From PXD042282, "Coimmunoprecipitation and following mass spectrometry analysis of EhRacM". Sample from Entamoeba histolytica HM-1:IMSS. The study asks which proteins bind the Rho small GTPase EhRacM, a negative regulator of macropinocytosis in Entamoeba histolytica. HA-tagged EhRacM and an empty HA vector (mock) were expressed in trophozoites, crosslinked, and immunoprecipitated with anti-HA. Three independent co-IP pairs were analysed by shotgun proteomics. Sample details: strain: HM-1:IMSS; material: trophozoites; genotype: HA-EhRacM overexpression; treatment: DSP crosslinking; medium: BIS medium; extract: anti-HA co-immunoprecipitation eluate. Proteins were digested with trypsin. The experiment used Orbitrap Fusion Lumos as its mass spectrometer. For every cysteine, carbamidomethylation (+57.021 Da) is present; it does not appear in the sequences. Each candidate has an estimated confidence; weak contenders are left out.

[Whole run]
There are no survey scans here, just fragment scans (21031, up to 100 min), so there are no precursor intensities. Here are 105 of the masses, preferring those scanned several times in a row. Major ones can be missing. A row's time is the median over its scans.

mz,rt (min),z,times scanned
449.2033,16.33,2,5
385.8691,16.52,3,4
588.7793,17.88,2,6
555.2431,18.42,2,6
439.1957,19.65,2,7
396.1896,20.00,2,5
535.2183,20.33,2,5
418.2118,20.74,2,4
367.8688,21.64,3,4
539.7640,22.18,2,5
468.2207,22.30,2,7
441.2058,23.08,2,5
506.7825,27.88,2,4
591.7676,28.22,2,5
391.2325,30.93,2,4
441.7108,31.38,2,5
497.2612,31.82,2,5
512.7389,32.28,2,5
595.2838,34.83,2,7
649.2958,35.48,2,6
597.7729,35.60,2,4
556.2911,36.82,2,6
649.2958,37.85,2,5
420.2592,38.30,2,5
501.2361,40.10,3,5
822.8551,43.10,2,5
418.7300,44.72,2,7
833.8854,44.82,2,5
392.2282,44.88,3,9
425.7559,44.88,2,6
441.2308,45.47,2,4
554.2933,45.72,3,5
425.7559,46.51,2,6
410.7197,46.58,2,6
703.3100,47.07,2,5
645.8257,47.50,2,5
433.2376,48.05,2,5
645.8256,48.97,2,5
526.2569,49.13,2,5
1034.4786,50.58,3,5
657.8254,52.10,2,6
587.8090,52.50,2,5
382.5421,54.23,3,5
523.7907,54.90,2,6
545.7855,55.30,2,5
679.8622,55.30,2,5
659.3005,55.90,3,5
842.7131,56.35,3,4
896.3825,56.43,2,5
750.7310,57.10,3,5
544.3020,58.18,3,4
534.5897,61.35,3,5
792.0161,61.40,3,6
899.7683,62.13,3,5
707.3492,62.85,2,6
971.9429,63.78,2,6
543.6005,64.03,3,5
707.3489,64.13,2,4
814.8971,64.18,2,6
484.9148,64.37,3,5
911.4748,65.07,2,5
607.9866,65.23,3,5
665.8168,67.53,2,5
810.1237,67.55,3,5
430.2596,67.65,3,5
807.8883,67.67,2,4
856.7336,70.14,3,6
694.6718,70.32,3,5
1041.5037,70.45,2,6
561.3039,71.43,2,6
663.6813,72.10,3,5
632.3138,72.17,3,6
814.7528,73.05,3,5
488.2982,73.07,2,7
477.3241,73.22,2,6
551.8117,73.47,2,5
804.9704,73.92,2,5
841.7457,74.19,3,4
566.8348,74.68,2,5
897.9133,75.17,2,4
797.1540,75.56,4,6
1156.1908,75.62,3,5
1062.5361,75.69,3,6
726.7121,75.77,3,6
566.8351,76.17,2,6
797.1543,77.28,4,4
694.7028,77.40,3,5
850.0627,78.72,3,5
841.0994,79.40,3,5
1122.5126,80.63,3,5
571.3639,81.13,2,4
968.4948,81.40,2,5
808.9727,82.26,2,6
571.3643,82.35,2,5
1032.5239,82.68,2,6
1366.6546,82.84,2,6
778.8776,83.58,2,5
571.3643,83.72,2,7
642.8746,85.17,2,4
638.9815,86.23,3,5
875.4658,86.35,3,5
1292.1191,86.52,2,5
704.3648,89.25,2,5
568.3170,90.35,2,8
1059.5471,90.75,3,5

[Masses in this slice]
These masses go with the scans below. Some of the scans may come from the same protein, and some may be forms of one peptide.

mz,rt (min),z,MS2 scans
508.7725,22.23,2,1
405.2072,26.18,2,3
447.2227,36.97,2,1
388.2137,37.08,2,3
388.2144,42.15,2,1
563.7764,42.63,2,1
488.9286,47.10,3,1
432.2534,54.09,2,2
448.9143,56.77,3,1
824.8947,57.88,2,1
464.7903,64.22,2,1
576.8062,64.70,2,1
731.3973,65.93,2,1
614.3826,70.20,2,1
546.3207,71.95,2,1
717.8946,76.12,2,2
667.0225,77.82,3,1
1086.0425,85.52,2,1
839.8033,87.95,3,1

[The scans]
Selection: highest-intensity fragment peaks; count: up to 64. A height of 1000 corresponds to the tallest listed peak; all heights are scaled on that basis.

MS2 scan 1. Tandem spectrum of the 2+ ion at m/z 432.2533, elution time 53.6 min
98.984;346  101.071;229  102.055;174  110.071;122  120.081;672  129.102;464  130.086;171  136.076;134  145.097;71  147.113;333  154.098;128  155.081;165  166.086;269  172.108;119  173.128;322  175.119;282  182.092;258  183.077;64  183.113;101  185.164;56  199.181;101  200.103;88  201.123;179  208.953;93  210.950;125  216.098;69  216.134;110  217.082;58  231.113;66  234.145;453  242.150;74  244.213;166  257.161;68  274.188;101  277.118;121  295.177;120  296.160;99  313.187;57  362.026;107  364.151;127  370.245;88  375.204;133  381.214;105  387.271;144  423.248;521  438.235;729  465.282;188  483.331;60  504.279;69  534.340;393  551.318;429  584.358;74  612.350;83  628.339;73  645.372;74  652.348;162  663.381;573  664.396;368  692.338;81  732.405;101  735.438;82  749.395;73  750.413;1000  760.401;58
Matched peaks: 102.055 -> imm E, 120.081 -> imm F, 173.128 -> a2, 175.119 -> y1, 183.113 -> b2-H2O, 201.123 -> b2, 257.161 -> y2-NH3, 274.188 -> y2, 364.151 -> int. SEF, 370.245 -> y3-NH3, 387.271 -> y3, 423.248 -> precursor-H2O 2+, 534.340 -> y4, 645.372 -> y5-H2O, 663.381 -> y5, 732.405 -> y6-H2O, 750.413 -> y6
ID: LSEFIVR
Posterior probability: 0.99

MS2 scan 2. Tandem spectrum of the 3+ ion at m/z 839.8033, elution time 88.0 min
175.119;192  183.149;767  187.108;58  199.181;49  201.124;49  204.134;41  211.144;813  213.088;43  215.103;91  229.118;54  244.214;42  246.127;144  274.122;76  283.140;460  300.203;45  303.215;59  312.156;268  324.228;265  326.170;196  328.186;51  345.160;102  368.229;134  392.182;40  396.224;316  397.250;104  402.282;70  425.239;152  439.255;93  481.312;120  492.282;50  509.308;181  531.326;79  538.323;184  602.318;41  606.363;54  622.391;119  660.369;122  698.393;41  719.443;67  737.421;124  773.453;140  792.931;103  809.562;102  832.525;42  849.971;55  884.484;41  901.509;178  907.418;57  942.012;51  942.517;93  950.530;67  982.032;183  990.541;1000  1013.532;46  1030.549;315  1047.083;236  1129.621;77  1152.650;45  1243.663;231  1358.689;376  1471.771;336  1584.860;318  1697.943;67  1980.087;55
Matched peaks: 175.119 -> y1, 183.149 -> int. PI-CO, 187.108 -> a2, 201.124 -> int. LD-CO, 211.144 -> int. PI, 213.088 -> int. DP, 215.103 -> b2, 229.118 -> int. LD, 283.140 -> int. PGQ, 303.215 -> y2, 312.156 -> b3, 324.228 -> int. PIL, 326.170 -> int. DPI, 396.224 -> int. LPGQ, 402.282 -> y3, 425.239 -> b4, 439.255 -> int. DPIL, 509.308 -> int. PGQIL, 531.326 -> y4, 538.323 -> b5, 606.363 -> int. PILPGQ, 622.391 -> int. PGQILL, 660.369 -> y5, 773.453 -> y6, 792.931 -> y13 2+, 884.484 -> y7-NH3, 901.509 -> y7, 942.012 -> y16 2+, 942.517 -> y16 2+ iso1, 982.032 -> y17-NH3 2+, 990.541 -> y17 2+, 1013.532 -> y8-NH3, 1030.549 -> y8, 1047.083 -> y18 2+, 1129.621 -> y9, 1243.663 -> y10, 1358.689 -> y11, 1471.771 -> y12, 1584.860 -> y13, 1697.943 -> y14, 1980.087 -> y17
ID: VDPILPGQILLDNVEQIEEVKR
Posterior probability: 0.99

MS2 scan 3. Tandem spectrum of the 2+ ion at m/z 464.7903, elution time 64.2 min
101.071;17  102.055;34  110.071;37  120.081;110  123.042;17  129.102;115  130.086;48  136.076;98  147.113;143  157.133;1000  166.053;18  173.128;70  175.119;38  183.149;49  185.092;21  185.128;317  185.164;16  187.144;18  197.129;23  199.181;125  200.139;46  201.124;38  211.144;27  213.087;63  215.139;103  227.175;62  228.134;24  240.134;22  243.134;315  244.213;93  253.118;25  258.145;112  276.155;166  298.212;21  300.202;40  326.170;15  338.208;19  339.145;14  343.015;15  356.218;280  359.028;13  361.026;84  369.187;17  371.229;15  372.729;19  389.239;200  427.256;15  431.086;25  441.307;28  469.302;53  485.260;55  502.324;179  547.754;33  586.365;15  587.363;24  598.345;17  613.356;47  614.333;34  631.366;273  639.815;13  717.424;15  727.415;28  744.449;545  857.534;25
Matched peaks: 102.055 -> imm E, 129.102 -> y1-H2O, 130.086 -> y1-NH3, 147.113 -> y1, 157.133 -> a2, 185.128 -> b2, 199.181 -> int. LL-CO, 215.139 -> int. LE-CO, 227.175 -> int. LL, 243.134 -> int. LE, 258.145 -> y2-H2O, 276.155 -> y2, 298.212 -> b3, 338.208 -> int. LLE-H2O, 356.218 -> int. LLE, 371.229 -> y3-H2O, 372.729 -> y6 2+, 389.239 -> y3, 427.256 -> b4, 469.302 -> int. LLEI, 485.260 -> int. EIIE, 502.324 -> y4, 613.356 -> y5-H2O, 631.366 -> y5, 744.449 -> y6, 857.534 -> y7
ID: ALLEIIEK
Posterior probability: 0.99

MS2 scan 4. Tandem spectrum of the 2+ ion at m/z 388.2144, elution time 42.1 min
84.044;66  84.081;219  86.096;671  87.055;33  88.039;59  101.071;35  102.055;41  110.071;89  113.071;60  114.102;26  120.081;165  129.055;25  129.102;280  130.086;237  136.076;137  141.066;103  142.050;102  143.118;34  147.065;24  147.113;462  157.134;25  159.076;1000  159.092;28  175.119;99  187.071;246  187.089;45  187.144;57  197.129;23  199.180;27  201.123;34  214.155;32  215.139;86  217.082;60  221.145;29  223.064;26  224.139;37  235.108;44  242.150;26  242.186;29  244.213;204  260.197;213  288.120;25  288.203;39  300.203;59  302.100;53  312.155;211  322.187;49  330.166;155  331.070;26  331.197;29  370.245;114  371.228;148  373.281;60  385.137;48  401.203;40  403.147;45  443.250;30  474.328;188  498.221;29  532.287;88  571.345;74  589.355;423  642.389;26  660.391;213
Matched peaks: 84.044 -> imm E-H2O, 84.081 -> imm K-NH3, 86.096 -> imm L/I, 88.039 -> a1, 102.055 -> imm E, 129.102 -> y1-H2O, 130.086 -> y1-NH3, 147.113 -> y1, 159.076 -> a2, 187.071 -> b2, 217.082 -> int. SE, 242.186 -> y2-H2O, 260.197 -> y2, 288.120 -> int. ASE, 312.155 -> int. SEL-H2O, 322.187 -> y6-NH3 2+, 330.166 -> int. SEL, 373.281 -> y3, 385.137 -> b4-H2O, 401.203 -> int. ASEL, 403.147 -> b4, 443.250 -> int. SELI, 498.221 -> b5-H2O, 571.345 -> y5-H2O, 589.355 -> y5, 660.391 -> y6
ID: DASELIK
Posterior probability: 0.85

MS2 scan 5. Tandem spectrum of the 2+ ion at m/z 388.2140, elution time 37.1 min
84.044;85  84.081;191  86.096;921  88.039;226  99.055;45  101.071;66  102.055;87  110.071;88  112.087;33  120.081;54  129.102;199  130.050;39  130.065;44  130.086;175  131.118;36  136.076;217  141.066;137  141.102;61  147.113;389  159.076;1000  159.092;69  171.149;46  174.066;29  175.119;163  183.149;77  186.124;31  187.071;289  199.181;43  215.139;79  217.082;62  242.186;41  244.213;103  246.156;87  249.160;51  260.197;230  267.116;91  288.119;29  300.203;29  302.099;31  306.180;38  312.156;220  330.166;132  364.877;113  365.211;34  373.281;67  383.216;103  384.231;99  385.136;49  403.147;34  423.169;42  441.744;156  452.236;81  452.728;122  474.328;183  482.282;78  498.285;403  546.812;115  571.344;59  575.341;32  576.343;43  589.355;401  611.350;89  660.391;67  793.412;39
The same precursor as scan 4, but 5 min earlier. Recurring here: that scan's b2, b4, y1, y2, y3, y5 and y6.
Matched peaks: 84.044 -> imm E-H2O, 84.081 -> imm K-NH3, 86.096 -> imm L/I, 88.039 -> a1, 102.055 -> imm E, 129.102 -> y1-H2O, 130.086 -> y1-NH3, 147.113 -> y1, 159.076 -> a2, 187.071 -> b2, 217.082 -> int. SE, 242.186 -> y2-H2O, 260.197 -> y2, 288.119 -> int. ASE, 312.156 -> int. SEL-H2O, 330.166 -> int. SEL, 373.281 -> y3, 385.136 -> b4-H2O, 403.147 -> b4, 571.344 -> y5-H2O, 589.355 -> y5, 660.391 -> y6
ID: DASELIK
Posterior probability: 0.75

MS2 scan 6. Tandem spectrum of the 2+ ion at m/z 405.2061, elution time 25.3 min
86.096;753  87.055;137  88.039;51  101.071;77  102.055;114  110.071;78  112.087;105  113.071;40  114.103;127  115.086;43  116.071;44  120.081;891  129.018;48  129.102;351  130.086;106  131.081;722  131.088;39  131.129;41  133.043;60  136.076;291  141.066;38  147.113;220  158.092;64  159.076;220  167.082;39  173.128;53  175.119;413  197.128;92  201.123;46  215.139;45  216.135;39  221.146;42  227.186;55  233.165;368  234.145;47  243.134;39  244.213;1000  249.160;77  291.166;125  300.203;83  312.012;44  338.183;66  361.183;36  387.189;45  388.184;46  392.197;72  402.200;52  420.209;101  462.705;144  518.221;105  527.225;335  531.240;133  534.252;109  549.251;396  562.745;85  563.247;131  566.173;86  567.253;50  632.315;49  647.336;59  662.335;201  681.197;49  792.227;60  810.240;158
Matched peaks: 86.096 -> imm L/I, 102.055 -> imm E, 120.081 -> imm F, 129.102 -> y1-H2O, 130.086 -> y1-NH3, 147.113 -> y1, 216.135 -> y2-H2O, 233.165 -> a2, 234.145 -> y2, 291.166 -> y3, 402.200 -> y4-H2O, 420.209 -> y4, 531.240 -> y5-H2O, 549.251 -> y5, 662.335 -> y6
ID: FIEEGSK
Posterior probability: 0.99

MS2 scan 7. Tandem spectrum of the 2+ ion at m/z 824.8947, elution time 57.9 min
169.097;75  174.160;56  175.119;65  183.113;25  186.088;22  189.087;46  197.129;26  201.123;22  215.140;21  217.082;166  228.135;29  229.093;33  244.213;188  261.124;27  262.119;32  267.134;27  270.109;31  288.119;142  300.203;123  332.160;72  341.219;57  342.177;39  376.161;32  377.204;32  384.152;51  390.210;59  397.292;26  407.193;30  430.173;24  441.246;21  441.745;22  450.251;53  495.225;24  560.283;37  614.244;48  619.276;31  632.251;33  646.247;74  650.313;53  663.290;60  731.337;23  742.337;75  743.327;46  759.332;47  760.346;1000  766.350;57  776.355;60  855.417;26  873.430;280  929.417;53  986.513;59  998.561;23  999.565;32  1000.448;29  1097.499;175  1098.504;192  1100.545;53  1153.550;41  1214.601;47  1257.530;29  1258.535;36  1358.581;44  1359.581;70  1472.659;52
Matched peaks: 189.087 -> a2, 217.082 -> b2, 228.135 -> int. NI, 229.093 -> int. NN, 262.119 -> int. FN, 270.109 -> b3-H2O, 288.119 -> b3, 341.219 -> int. NII, 342.177 -> int. NNI, 376.161 -> int. FNN, 377.204 -> y3, 384.152 -> int. PGND, 614.244 -> int. PGNDTE, 646.247 -> b6-NH3, 663.290 -> y6, 742.337 -> y7-H2O, 743.327 -> y7-NH3, 759.332 -> b7-NH3, 760.346 -> y7, 776.355 -> b7, 855.417 -> y8-H2O, 873.430 -> y8, 1100.545 -> y10, 1214.601 -> y11
ID: SEAFNNIIPGNDTEK
Posterior probability: 0.99

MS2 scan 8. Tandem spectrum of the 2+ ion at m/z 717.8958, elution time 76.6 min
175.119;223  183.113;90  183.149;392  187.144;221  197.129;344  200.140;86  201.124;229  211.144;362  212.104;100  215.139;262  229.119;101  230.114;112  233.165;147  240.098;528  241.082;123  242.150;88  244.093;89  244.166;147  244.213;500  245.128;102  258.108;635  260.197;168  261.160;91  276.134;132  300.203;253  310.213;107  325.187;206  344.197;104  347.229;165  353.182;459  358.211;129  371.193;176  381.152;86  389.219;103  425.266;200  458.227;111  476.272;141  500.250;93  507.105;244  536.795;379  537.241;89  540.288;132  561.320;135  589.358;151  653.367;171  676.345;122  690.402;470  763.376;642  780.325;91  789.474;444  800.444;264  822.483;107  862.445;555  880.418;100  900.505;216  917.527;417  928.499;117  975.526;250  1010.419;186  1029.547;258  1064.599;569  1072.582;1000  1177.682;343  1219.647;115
Matched peaks: 230.114 -> a2, 240.098 -> b2-H2O, 241.082 -> b2-NH3, 258.108 -> b2, 260.197 -> y2, 347.229 -> y3, 353.182 -> b3-H2O, 371.193 -> b3, 389.219 -> int. QLF, 476.272 -> y4, 500.250 -> b4-H2O, 589.358 -> y5, 653.367 -> y11 2+, 690.402 -> y6, 789.474 -> y7, 900.505 -> y8-NH3, 917.527 -> y8, 1064.599 -> y9, 1177.682 -> y10
ID: EQLFQVTLESLK
Posterior probability: 0.99
Probable second peptide in the scan: DQHGVNETELTQFIDHLR (3+), giving 175.119 -> y1, 244.093 -> b2, 381.152 -> b3, 537.241 -> b5, 540.288 -> y4, 780.325 -> b7, 800.444 -> y6, 928.499 -> y7, 1010.419 -> b9, 1029.547 -> y8

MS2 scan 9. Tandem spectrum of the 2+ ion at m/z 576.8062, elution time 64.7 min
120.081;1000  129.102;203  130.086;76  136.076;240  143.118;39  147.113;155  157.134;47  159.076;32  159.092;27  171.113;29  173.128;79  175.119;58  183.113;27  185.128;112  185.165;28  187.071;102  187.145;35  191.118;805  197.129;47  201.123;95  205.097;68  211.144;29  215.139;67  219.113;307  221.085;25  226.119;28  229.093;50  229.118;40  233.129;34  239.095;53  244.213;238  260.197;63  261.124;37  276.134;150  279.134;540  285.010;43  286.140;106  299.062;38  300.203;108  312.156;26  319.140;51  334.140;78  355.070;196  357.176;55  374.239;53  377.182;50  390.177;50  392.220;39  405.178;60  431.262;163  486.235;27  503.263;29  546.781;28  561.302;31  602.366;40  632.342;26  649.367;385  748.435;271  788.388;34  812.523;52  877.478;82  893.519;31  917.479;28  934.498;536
Matched peaks: 120.081 -> imm F, 129.102 -> y1-H2O, 130.086 -> y1-NH3, 143.118 -> int. VA-CO, 147.113 -> y1, 159.076 -> int. GE-CO, 171.113 -> int. VA, 187.071 -> int. GE, 191.118 -> a2, 201.123 -> int. EV-CO, 205.097 -> int. FG, 219.113 -> b2, 229.118 -> int. EV, 260.197 -> y2, 276.134 -> b3, 286.140 -> int. GEV, 319.140 -> int. FGN, 334.140 -> int. FGE, 357.176 -> int. GEVA, 374.239 -> y3, 377.182 -> a4, 390.177 -> int. AFGN, 405.178 -> b4, 431.262 -> y4, 486.235 -> b5-H2O, 561.302 -> y5-NH3, 632.342 -> y6-NH3, 649.367 -> y6, 748.435 -> y7, 877.478 -> y8, 917.479 -> y9-NH3, 934.498 -> y9
ID: AFGEVAFGNLK
Posterior probability: 0.99

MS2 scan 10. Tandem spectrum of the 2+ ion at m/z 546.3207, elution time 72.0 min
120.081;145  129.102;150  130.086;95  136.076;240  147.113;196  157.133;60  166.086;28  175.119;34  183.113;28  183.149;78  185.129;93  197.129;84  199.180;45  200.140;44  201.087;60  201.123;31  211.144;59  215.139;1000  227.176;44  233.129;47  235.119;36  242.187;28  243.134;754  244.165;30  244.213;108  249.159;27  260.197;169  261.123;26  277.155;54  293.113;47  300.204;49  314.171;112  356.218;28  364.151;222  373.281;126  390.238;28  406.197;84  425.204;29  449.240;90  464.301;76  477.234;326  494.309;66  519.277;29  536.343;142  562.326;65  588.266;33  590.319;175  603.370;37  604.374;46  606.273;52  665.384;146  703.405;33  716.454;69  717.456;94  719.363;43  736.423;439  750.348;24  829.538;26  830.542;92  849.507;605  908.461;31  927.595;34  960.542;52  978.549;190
Matched peaks: 129.102 -> y1-H2O, 130.086 -> y1-NH3, 136.076 -> imm Y, 147.113 -> y1, 157.133 -> int. IA-CO, 185.129 -> int. IA, 199.180 -> int. LI-CO, 201.087 -> int. AE, 215.139 -> a2, 227.176 -> int. LI, 242.187 -> y2-H2O, 243.134 -> b2, 249.159 -> int. YL-CO, 260.197 -> y2, 277.155 -> int. YL, 293.113 -> int. EY, 314.171 -> int. EIA, 356.218 -> b3, 364.151 -> int. AEY, 373.281 -> y3, 390.238 -> int. YLI, 406.197 -> int. EYL, 477.234 -> int. IAEY, 519.277 -> int. EYLI, 536.343 -> y4, 665.384 -> y5, 719.363 -> b6, 736.423 -> y6, 849.507 -> y7, 960.542 -> y8-H2O, 978.549 -> y8
ID: LEIAEYLIK
Posterior probability: 0.99

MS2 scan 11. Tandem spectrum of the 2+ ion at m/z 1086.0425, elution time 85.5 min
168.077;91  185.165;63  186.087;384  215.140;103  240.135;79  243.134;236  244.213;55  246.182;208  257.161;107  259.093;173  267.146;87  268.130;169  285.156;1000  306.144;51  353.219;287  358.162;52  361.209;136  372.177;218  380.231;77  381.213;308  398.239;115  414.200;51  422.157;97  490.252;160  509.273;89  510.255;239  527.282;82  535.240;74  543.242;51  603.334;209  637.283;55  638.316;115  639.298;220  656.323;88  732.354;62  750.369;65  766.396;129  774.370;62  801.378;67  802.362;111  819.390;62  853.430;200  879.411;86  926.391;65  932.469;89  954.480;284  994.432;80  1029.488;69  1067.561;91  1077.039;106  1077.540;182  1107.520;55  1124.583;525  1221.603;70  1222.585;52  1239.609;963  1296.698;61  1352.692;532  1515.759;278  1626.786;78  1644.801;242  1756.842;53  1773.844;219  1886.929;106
Matched peaks: 168.077 -> b2-H2O, 186.087 -> b2, 215.140 -> int. IT, 243.134 -> int. IE, 246.182 -> y2, 257.161 -> a3, 259.093 -> int. EE, 267.146 -> b3-H2O, 268.130 -> b3-NH3, 285.156 -> b3, 358.162 -> int. LED, 361.209 -> y3, 372.177 -> int. IEE, 380.231 -> b4-H2O, 381.213 -> b4-NH3, 398.239 -> b4, 422.157 -> int. EEY, 490.252 -> y4, 509.273 -> b5-H2O, 510.255 -> b5-NH3, 527.282 -> b5, 535.240 -> int. IEEY, 603.334 -> y5, 638.316 -> b6-H2O, 639.298 -> b6-NH3, 656.323 -> b6, 766.396 -> y6, 801.378 -> b7-H2O, 802.362 -> b7-NH3, 819.390 -> b7, 853.430 -> y7, 932.469 -> b8, 954.480 -> y8, 1029.488 -> b9-H2O, 1067.561 -> y9, 1077.039 -> precursor-H2O 2+, 1077.540 -> precursor-H2O 2+ iso1, 1124.583 -> y10, 1221.603 -> y11-H2O, 1222.585 -> y11-NH3, 1239.609 -> y11, 1352.692 -> y12, 1515.759 -> y13, 1626.786 -> y14-H2O, 1644.801 -> y14, 1773.844 -> y15, 1886.929 -> y16
ID: QGVIEEYLN[Deamidated]GITSYLEDVK
Posterior probability: 0.99

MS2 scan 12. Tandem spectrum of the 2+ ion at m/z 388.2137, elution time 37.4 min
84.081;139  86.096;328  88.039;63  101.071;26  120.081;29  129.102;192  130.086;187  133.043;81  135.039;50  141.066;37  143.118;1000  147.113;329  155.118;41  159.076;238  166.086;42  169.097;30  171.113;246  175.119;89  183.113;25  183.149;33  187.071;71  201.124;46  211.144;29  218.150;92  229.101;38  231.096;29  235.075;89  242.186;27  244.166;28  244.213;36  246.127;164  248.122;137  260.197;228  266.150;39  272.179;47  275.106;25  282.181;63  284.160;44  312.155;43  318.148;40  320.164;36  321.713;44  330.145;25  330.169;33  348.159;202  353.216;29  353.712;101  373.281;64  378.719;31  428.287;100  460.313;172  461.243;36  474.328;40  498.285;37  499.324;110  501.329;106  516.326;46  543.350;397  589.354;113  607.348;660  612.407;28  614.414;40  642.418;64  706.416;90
Matched peaks: 84.081 -> imm K-NH3, 86.096 -> imm L/I, 88.039 -> a1, 129.102 -> y1-H2O, 130.086 -> y1-NH3, 147.113 -> y1, 159.076 -> a2, 187.071 -> b2, 242.186 -> y2-H2O, 260.197 -> y2, 373.281 -> y3, 589.354 -> y5
ID: DASELIK
Posterior probability: 0.45

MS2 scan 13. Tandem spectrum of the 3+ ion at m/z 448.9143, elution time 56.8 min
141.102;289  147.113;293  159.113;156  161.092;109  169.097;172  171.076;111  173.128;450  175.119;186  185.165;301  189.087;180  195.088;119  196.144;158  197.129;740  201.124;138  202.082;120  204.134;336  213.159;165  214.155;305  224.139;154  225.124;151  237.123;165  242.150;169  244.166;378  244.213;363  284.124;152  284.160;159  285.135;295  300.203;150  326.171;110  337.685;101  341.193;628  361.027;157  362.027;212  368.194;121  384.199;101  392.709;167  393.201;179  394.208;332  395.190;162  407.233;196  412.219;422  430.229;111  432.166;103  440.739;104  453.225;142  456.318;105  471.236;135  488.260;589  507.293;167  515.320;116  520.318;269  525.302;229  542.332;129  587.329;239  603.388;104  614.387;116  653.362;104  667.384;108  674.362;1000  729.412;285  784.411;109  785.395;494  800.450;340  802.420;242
Matched peaks: 147.113 -> y1, 161.092 -> int. TS-CO, 171.076 -> int. TS-H2O, 173.128 -> int. SL-CO, 189.087 -> int. TS, 195.088 -> int. HG, 201.124 -> int. SL, 204.134 -> y2, 214.155 -> a2, 224.139 -> b2-H2O, 225.124 -> b2-NH3, 242.150 -> b2, 285.135 -> int. FH, 326.171 -> b3-NH3, 337.685 -> y6 2+, 341.193 -> y3, 392.709 -> y7-H2O 2+, 393.201 -> y7-NH3 2+, 412.219 -> b4-H2O, 430.229 -> b4, 471.236 -> y4-NH3, 488.260 -> y4, 525.302 -> b5-H2O, 587.329 -> y5, 653.362 -> b6-H2O, 674.362 -> y6, 784.411 -> y7-H2O, 785.395 -> y7-NH3, 802.420 -> y7
ID: QLTSLQSVFHGK
Posterior probability: 0.99

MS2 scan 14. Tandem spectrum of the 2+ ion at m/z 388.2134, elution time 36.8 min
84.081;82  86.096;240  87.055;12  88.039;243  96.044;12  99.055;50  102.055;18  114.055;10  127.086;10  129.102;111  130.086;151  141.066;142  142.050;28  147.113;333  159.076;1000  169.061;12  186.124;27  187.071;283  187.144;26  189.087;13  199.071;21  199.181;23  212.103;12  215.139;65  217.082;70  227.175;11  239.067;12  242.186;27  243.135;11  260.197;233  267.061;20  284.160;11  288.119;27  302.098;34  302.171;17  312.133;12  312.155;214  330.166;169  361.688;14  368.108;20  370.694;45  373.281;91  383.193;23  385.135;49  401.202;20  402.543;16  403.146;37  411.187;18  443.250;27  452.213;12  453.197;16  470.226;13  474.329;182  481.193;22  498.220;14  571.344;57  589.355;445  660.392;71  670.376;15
The same precursor as scan 4, but 5 min earlier. Recurring here: scan 4's b2, b4, y1, y2, y3, y5 and y6.
Matched peaks: 84.081 -> imm K-NH3, 86.096 -> imm L/I, 88.039 -> a1, 102.055 -> imm E, 129.102 -> y1-H2O, 130.086 -> y1-NH3, 147.113 -> y1, 159.076 -> a2, 169.061 -> b2-H2O, 187.071 -> b2, 189.087 -> int. SE-CO, 199.071 -> int. SE-H2O, 199.181 -> int. LI-CO, 215.139 -> int. EL-CO, 217.082 -> int. SE, 227.175 -> int. LI, 242.186 -> y2-H2O, 243.135 -> int. EL, 260.197 -> y2, 288.119 -> int. ASE, 312.155 -> int. SEL-H2O, 330.166 -> int. SEL, 373.281 -> y3, 385.135 -> b4-H2O, 401.202 -> int. ASEL, 403.146 -> b4, 443.250 -> int. SELI, 498.220 -> b5-H2O, 571.344 -> y5-H2O, 589.355 -> y5, 660.392 -> y6
ID: DASELIK
Posterior probability: 0.85

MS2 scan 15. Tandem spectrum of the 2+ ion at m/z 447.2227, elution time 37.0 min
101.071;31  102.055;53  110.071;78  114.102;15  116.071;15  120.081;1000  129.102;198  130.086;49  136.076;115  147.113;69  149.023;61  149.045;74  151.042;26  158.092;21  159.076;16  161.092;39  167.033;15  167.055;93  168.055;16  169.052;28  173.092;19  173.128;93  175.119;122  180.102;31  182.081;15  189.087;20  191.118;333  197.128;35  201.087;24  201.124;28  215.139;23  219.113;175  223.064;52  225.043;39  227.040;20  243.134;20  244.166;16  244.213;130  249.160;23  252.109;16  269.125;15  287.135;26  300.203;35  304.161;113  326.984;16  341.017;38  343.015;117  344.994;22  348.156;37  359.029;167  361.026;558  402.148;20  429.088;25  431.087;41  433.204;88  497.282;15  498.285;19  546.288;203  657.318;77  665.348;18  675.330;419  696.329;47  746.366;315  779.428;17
Matched peaks: 102.055 -> imm E, 120.081 -> imm F, 158.092 -> y1-NH3, 173.092 -> int. AE-CO, 175.119 -> y1, 191.118 -> a2, 201.087 -> int. AE, 215.139 -> int. EI-CO, 219.113 -> b2, 243.134 -> int. EI, 287.135 -> y2-NH3, 304.161 -> y2, 348.156 -> b3, 433.204 -> y3, 546.288 -> y4, 657.318 -> y5-H2O, 675.330 -> y5, 746.366 -> y6
ID: FAEIEER
Posterior probability: 0.99

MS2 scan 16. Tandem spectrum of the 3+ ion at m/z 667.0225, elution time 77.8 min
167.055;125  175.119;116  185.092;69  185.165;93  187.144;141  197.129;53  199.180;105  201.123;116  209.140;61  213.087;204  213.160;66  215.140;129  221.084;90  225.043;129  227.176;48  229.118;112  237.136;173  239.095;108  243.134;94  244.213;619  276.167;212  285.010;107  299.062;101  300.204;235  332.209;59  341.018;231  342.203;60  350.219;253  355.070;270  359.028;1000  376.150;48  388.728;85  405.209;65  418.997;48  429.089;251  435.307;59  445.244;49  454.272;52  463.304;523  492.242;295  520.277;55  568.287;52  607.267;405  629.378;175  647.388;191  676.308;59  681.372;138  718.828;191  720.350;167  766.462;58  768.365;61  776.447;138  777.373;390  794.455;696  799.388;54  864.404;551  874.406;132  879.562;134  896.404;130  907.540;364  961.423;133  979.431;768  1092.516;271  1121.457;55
Matched peaks: 175.119 -> y1, 185.092 -> int. PS, 185.165 -> int. VL-CO, 199.180 -> int. LI-CO, 201.123 -> int. ID-CO, 209.140 -> a2, 213.160 -> int. VL, 227.176 -> int. LI, 229.118 -> int. ID, 237.136 -> b2, 276.167 -> y2, 332.209 -> b3-H2O, 342.203 -> int. LID, 350.219 -> b3, 388.728 -> b7-H2O 2+, 405.209 -> y3, 435.307 -> a4, 445.244 -> int. IPSF, 454.272 -> b8 2+, 463.304 -> b4, 492.242 -> y4, 607.267 -> y5, 629.378 -> b6-H2O, 647.388 -> b6, 720.350 -> y6, 766.462 -> a7, 776.447 -> b7-H2O, 777.373 -> y7, 794.455 -> b7, 864.404 -> y8, 907.540 -> b8, 961.423 -> y9-H2O, 979.431 -> y9, 1092.516 -> y10
ID: HVLIPSFLIDSGIDSETR
Posterior probability: 0.99

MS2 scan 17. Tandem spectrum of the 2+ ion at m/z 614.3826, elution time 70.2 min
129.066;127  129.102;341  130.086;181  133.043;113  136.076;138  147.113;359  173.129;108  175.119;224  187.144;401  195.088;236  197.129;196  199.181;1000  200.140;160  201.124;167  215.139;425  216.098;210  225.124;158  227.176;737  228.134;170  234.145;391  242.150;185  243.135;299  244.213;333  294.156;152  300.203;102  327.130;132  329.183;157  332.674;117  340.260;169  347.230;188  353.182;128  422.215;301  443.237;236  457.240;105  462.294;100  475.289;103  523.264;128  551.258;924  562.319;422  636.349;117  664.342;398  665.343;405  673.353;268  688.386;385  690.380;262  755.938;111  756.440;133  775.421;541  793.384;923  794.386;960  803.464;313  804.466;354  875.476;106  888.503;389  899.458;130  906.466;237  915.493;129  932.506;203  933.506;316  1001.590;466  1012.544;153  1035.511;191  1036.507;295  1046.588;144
Matched peaks: 129.102 -> y1-H2O, 130.086 -> y1-NH3, 147.113 -> y1, 199.181 -> a2, 227.176 -> b2, 340.260 -> b3, 462.294 -> y4, 688.386 -> y6, 775.421 -> y7, 888.503 -> y8, 1001.590 -> y9
ID: LIILSPETLTK
Posterior probability: 0.99

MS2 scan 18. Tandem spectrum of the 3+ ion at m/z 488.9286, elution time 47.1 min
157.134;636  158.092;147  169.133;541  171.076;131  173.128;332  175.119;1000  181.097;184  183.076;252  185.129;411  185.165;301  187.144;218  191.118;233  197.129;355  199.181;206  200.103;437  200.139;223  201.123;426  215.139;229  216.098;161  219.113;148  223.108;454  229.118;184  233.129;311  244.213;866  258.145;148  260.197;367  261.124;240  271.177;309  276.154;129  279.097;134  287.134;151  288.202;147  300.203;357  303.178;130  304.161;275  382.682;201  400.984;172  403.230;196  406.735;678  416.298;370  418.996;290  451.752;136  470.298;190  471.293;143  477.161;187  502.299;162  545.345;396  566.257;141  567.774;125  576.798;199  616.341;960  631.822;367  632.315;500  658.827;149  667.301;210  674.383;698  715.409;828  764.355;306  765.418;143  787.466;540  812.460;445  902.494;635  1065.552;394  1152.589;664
Matched peaks: 157.134 -> a2, 185.129 -> b2, 200.139 -> y3-NH3 2+, 287.134 -> int. AQS, 416.298 -> y3, 451.752 -> y7 2+, 545.345 -> y4, 576.798 -> y9 2+, 631.822 -> y10-H2O 2+, 632.315 -> y10-NH3 2+, 674.383 -> y5, 787.466 -> y6, 902.494 -> y7, 1065.552 -> y8, 1152.589 -> y9
ID: IAQSYDLEEIRK
Posterior probability: 0.99

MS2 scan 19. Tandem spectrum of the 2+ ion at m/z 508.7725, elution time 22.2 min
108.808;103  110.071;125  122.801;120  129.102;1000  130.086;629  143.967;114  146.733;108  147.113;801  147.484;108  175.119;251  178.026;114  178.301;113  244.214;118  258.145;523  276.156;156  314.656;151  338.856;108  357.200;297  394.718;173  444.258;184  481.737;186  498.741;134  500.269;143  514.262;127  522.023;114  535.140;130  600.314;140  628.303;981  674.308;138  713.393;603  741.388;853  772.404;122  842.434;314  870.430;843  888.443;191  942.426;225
Matched peaks: 129.102 -> y1-H2O, 130.086 -> y1-NH3, 147.113 -> y1, 258.145 -> y2-H2O, 276.156 -> y2, 314.656 -> b5 2+, 394.718 -> y6 2+, 514.262 -> b4, 600.314 -> a5, 628.303 -> b5, 713.393 -> a6, 741.388 -> b6, 842.434 -> a7, 870.430 -> b7
ID: IDRENIEK
Posterior probability: 0.80

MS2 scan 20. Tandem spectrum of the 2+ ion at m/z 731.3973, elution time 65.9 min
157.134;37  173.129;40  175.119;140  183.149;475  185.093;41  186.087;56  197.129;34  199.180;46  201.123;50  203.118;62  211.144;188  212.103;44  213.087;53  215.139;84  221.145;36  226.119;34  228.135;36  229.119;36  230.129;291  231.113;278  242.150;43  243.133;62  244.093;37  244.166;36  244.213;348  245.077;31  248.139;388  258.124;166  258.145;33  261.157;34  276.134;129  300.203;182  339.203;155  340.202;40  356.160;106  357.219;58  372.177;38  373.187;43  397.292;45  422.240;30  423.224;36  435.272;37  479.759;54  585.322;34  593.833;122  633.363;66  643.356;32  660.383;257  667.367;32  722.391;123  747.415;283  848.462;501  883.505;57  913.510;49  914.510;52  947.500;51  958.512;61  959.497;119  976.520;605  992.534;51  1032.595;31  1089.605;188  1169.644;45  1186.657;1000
Matched peaks: 175.119 -> y1, 183.149 -> int. PI-CO, 185.093 -> int. SP, 211.144 -> int. PI, 226.119 -> int. PQ, 242.150 -> int. IQ, 248.139 -> a2, 258.124 -> b2-H2O, 276.134 -> b2, 339.203 -> int. PIQ, 356.160 -> b3-NH3, 373.187 -> b3, 435.272 -> y3, 479.759 -> y8-H2O 2+, 585.322 -> y10-NH3 2+, 593.833 -> y10 2+, 643.356 -> y5-NH3, 660.383 -> y5, 667.367 -> y11 2+, 722.391 -> precursor-H2O 2+, 747.415 -> y6, 848.462 -> y7, 958.512 -> y8-H2O, 959.497 -> y8-NH3, 976.520 -> y8, 1089.605 -> y9, 1186.657 -> y10
ID: QFPIQTSPQFIR
Posterior probability: 0.99

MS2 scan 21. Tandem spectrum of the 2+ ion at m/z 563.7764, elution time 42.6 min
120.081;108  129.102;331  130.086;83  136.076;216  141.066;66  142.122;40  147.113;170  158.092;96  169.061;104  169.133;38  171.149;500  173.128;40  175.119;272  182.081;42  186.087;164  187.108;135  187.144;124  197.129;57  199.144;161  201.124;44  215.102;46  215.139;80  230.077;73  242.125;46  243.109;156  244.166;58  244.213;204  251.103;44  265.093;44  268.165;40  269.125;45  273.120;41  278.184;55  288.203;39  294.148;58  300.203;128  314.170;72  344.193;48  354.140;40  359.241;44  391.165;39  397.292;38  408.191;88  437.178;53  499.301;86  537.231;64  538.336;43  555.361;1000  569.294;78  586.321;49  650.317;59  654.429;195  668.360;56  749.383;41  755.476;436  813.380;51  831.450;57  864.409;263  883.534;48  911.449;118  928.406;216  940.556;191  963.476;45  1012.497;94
Matched peaks: 129.102 -> y1-H2O, 130.086 -> y1-NH3, 136.076 -> imm Y, 147.113 -> y1, 171.149 -> a2, 199.144 -> b2, 294.148 -> y2, 314.170 -> b3, 344.193 -> y3-CH4SO, 391.165 -> y3-NH3, 408.191 -> y3, 537.231 -> y4, 586.321 -> y5-CH4SO, 650.317 -> y5, 749.383 -> y6-CH4SO, 813.380 -> y6, 864.409 -> y7-CH4SO, 928.406 -> y7, 963.476 -> y8-CH4SO
ID: VVDYLENM[Oxidation]K
Posterior probability: 0.99

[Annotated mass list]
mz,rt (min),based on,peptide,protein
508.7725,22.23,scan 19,IDRENIEK (uncertain),-
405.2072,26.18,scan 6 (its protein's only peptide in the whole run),FIEEGSK,Uncharacterized protein (C4LVB1) (rests on one peptide)
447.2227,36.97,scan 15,FAEIEER,"Protein kinase, putative (C4M185)"
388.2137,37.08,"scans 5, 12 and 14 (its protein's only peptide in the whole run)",DASELIK,Uncharacterized protein (C4LSM8) (rests on one peptide)
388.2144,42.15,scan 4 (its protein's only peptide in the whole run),DASELIK,Uncharacterized protein (C4LSM8) (rests on one peptide)
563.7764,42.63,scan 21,VVDYLENM[Oxidation]K,"Zn-dependent peptidase, putative (C4LZH9)"
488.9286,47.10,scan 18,IAQSYDLEEIRK,phospholipase A2 (C4M3X9)
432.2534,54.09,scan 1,LSEFIVR,"Zn-dependent peptidase, putative (C4LZH9)"
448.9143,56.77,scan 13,QLTSLQSVFHGK,"Zn-dependent peptidase, putative (C4LZH9)"
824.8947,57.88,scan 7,SEAFNNIIPGNDTEK,phospholipase A2 (C4M3X9)
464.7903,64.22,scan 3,ALLEIIEK,"Zn-dependent peptidase, putative (C4LZH9)"
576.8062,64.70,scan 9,AFGEVAFGNLK,phospholipase A2 (C4M3X9)
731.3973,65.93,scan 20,QFPIQTSPQFIR,phospholipase A2 (C4M3X9)
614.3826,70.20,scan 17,LIILSPETLTK,"Protein kinase, putative (C4M185)"
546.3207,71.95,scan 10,LEIAEYLIK,phospholipase A2 (C4M3X9)
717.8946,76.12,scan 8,EQLFQVTLESLK,"Zn-dependent peptidase, putative (C4LZH9)"
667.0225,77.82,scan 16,HVLIPSFLIDSGIDSETR,phospholipase A2 (C4M3X9)
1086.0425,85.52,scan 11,QGVIEEYLN[Deamidated]GITSYLEDVK,"Zn-dependent peptidase, putative (C4LZH9)"
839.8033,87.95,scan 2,VDPILPGQILLDNVEQIEEVKR,phospholipase A2 (C4M3X9)

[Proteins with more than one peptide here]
- Scans 1, 3, 8, 11, 13 and 21: 6 peptides of Zn-dependent peptidase, putative (EHI_124430, C4LZH9). These scans cover residues 658-664, 688-706, 752-763, 809-816, 862-870 and 917-928 of its 969 residues.
- Scans 2, 7, 9, 10, 16, 18 and 20: 7 peptides of phospholipase A2 (EHI_200740, C4M3X9). These scans cover residues 36-47, 92-100, 422-432, 439-456, 460-474 and 585-618 of its 625 residues.
- Scans 15 and 17: 2 peptides of Protein kinase, putative (EHI_188110, C4M185). These scans cover residues 152-162 and 840-846 of its 951 residues.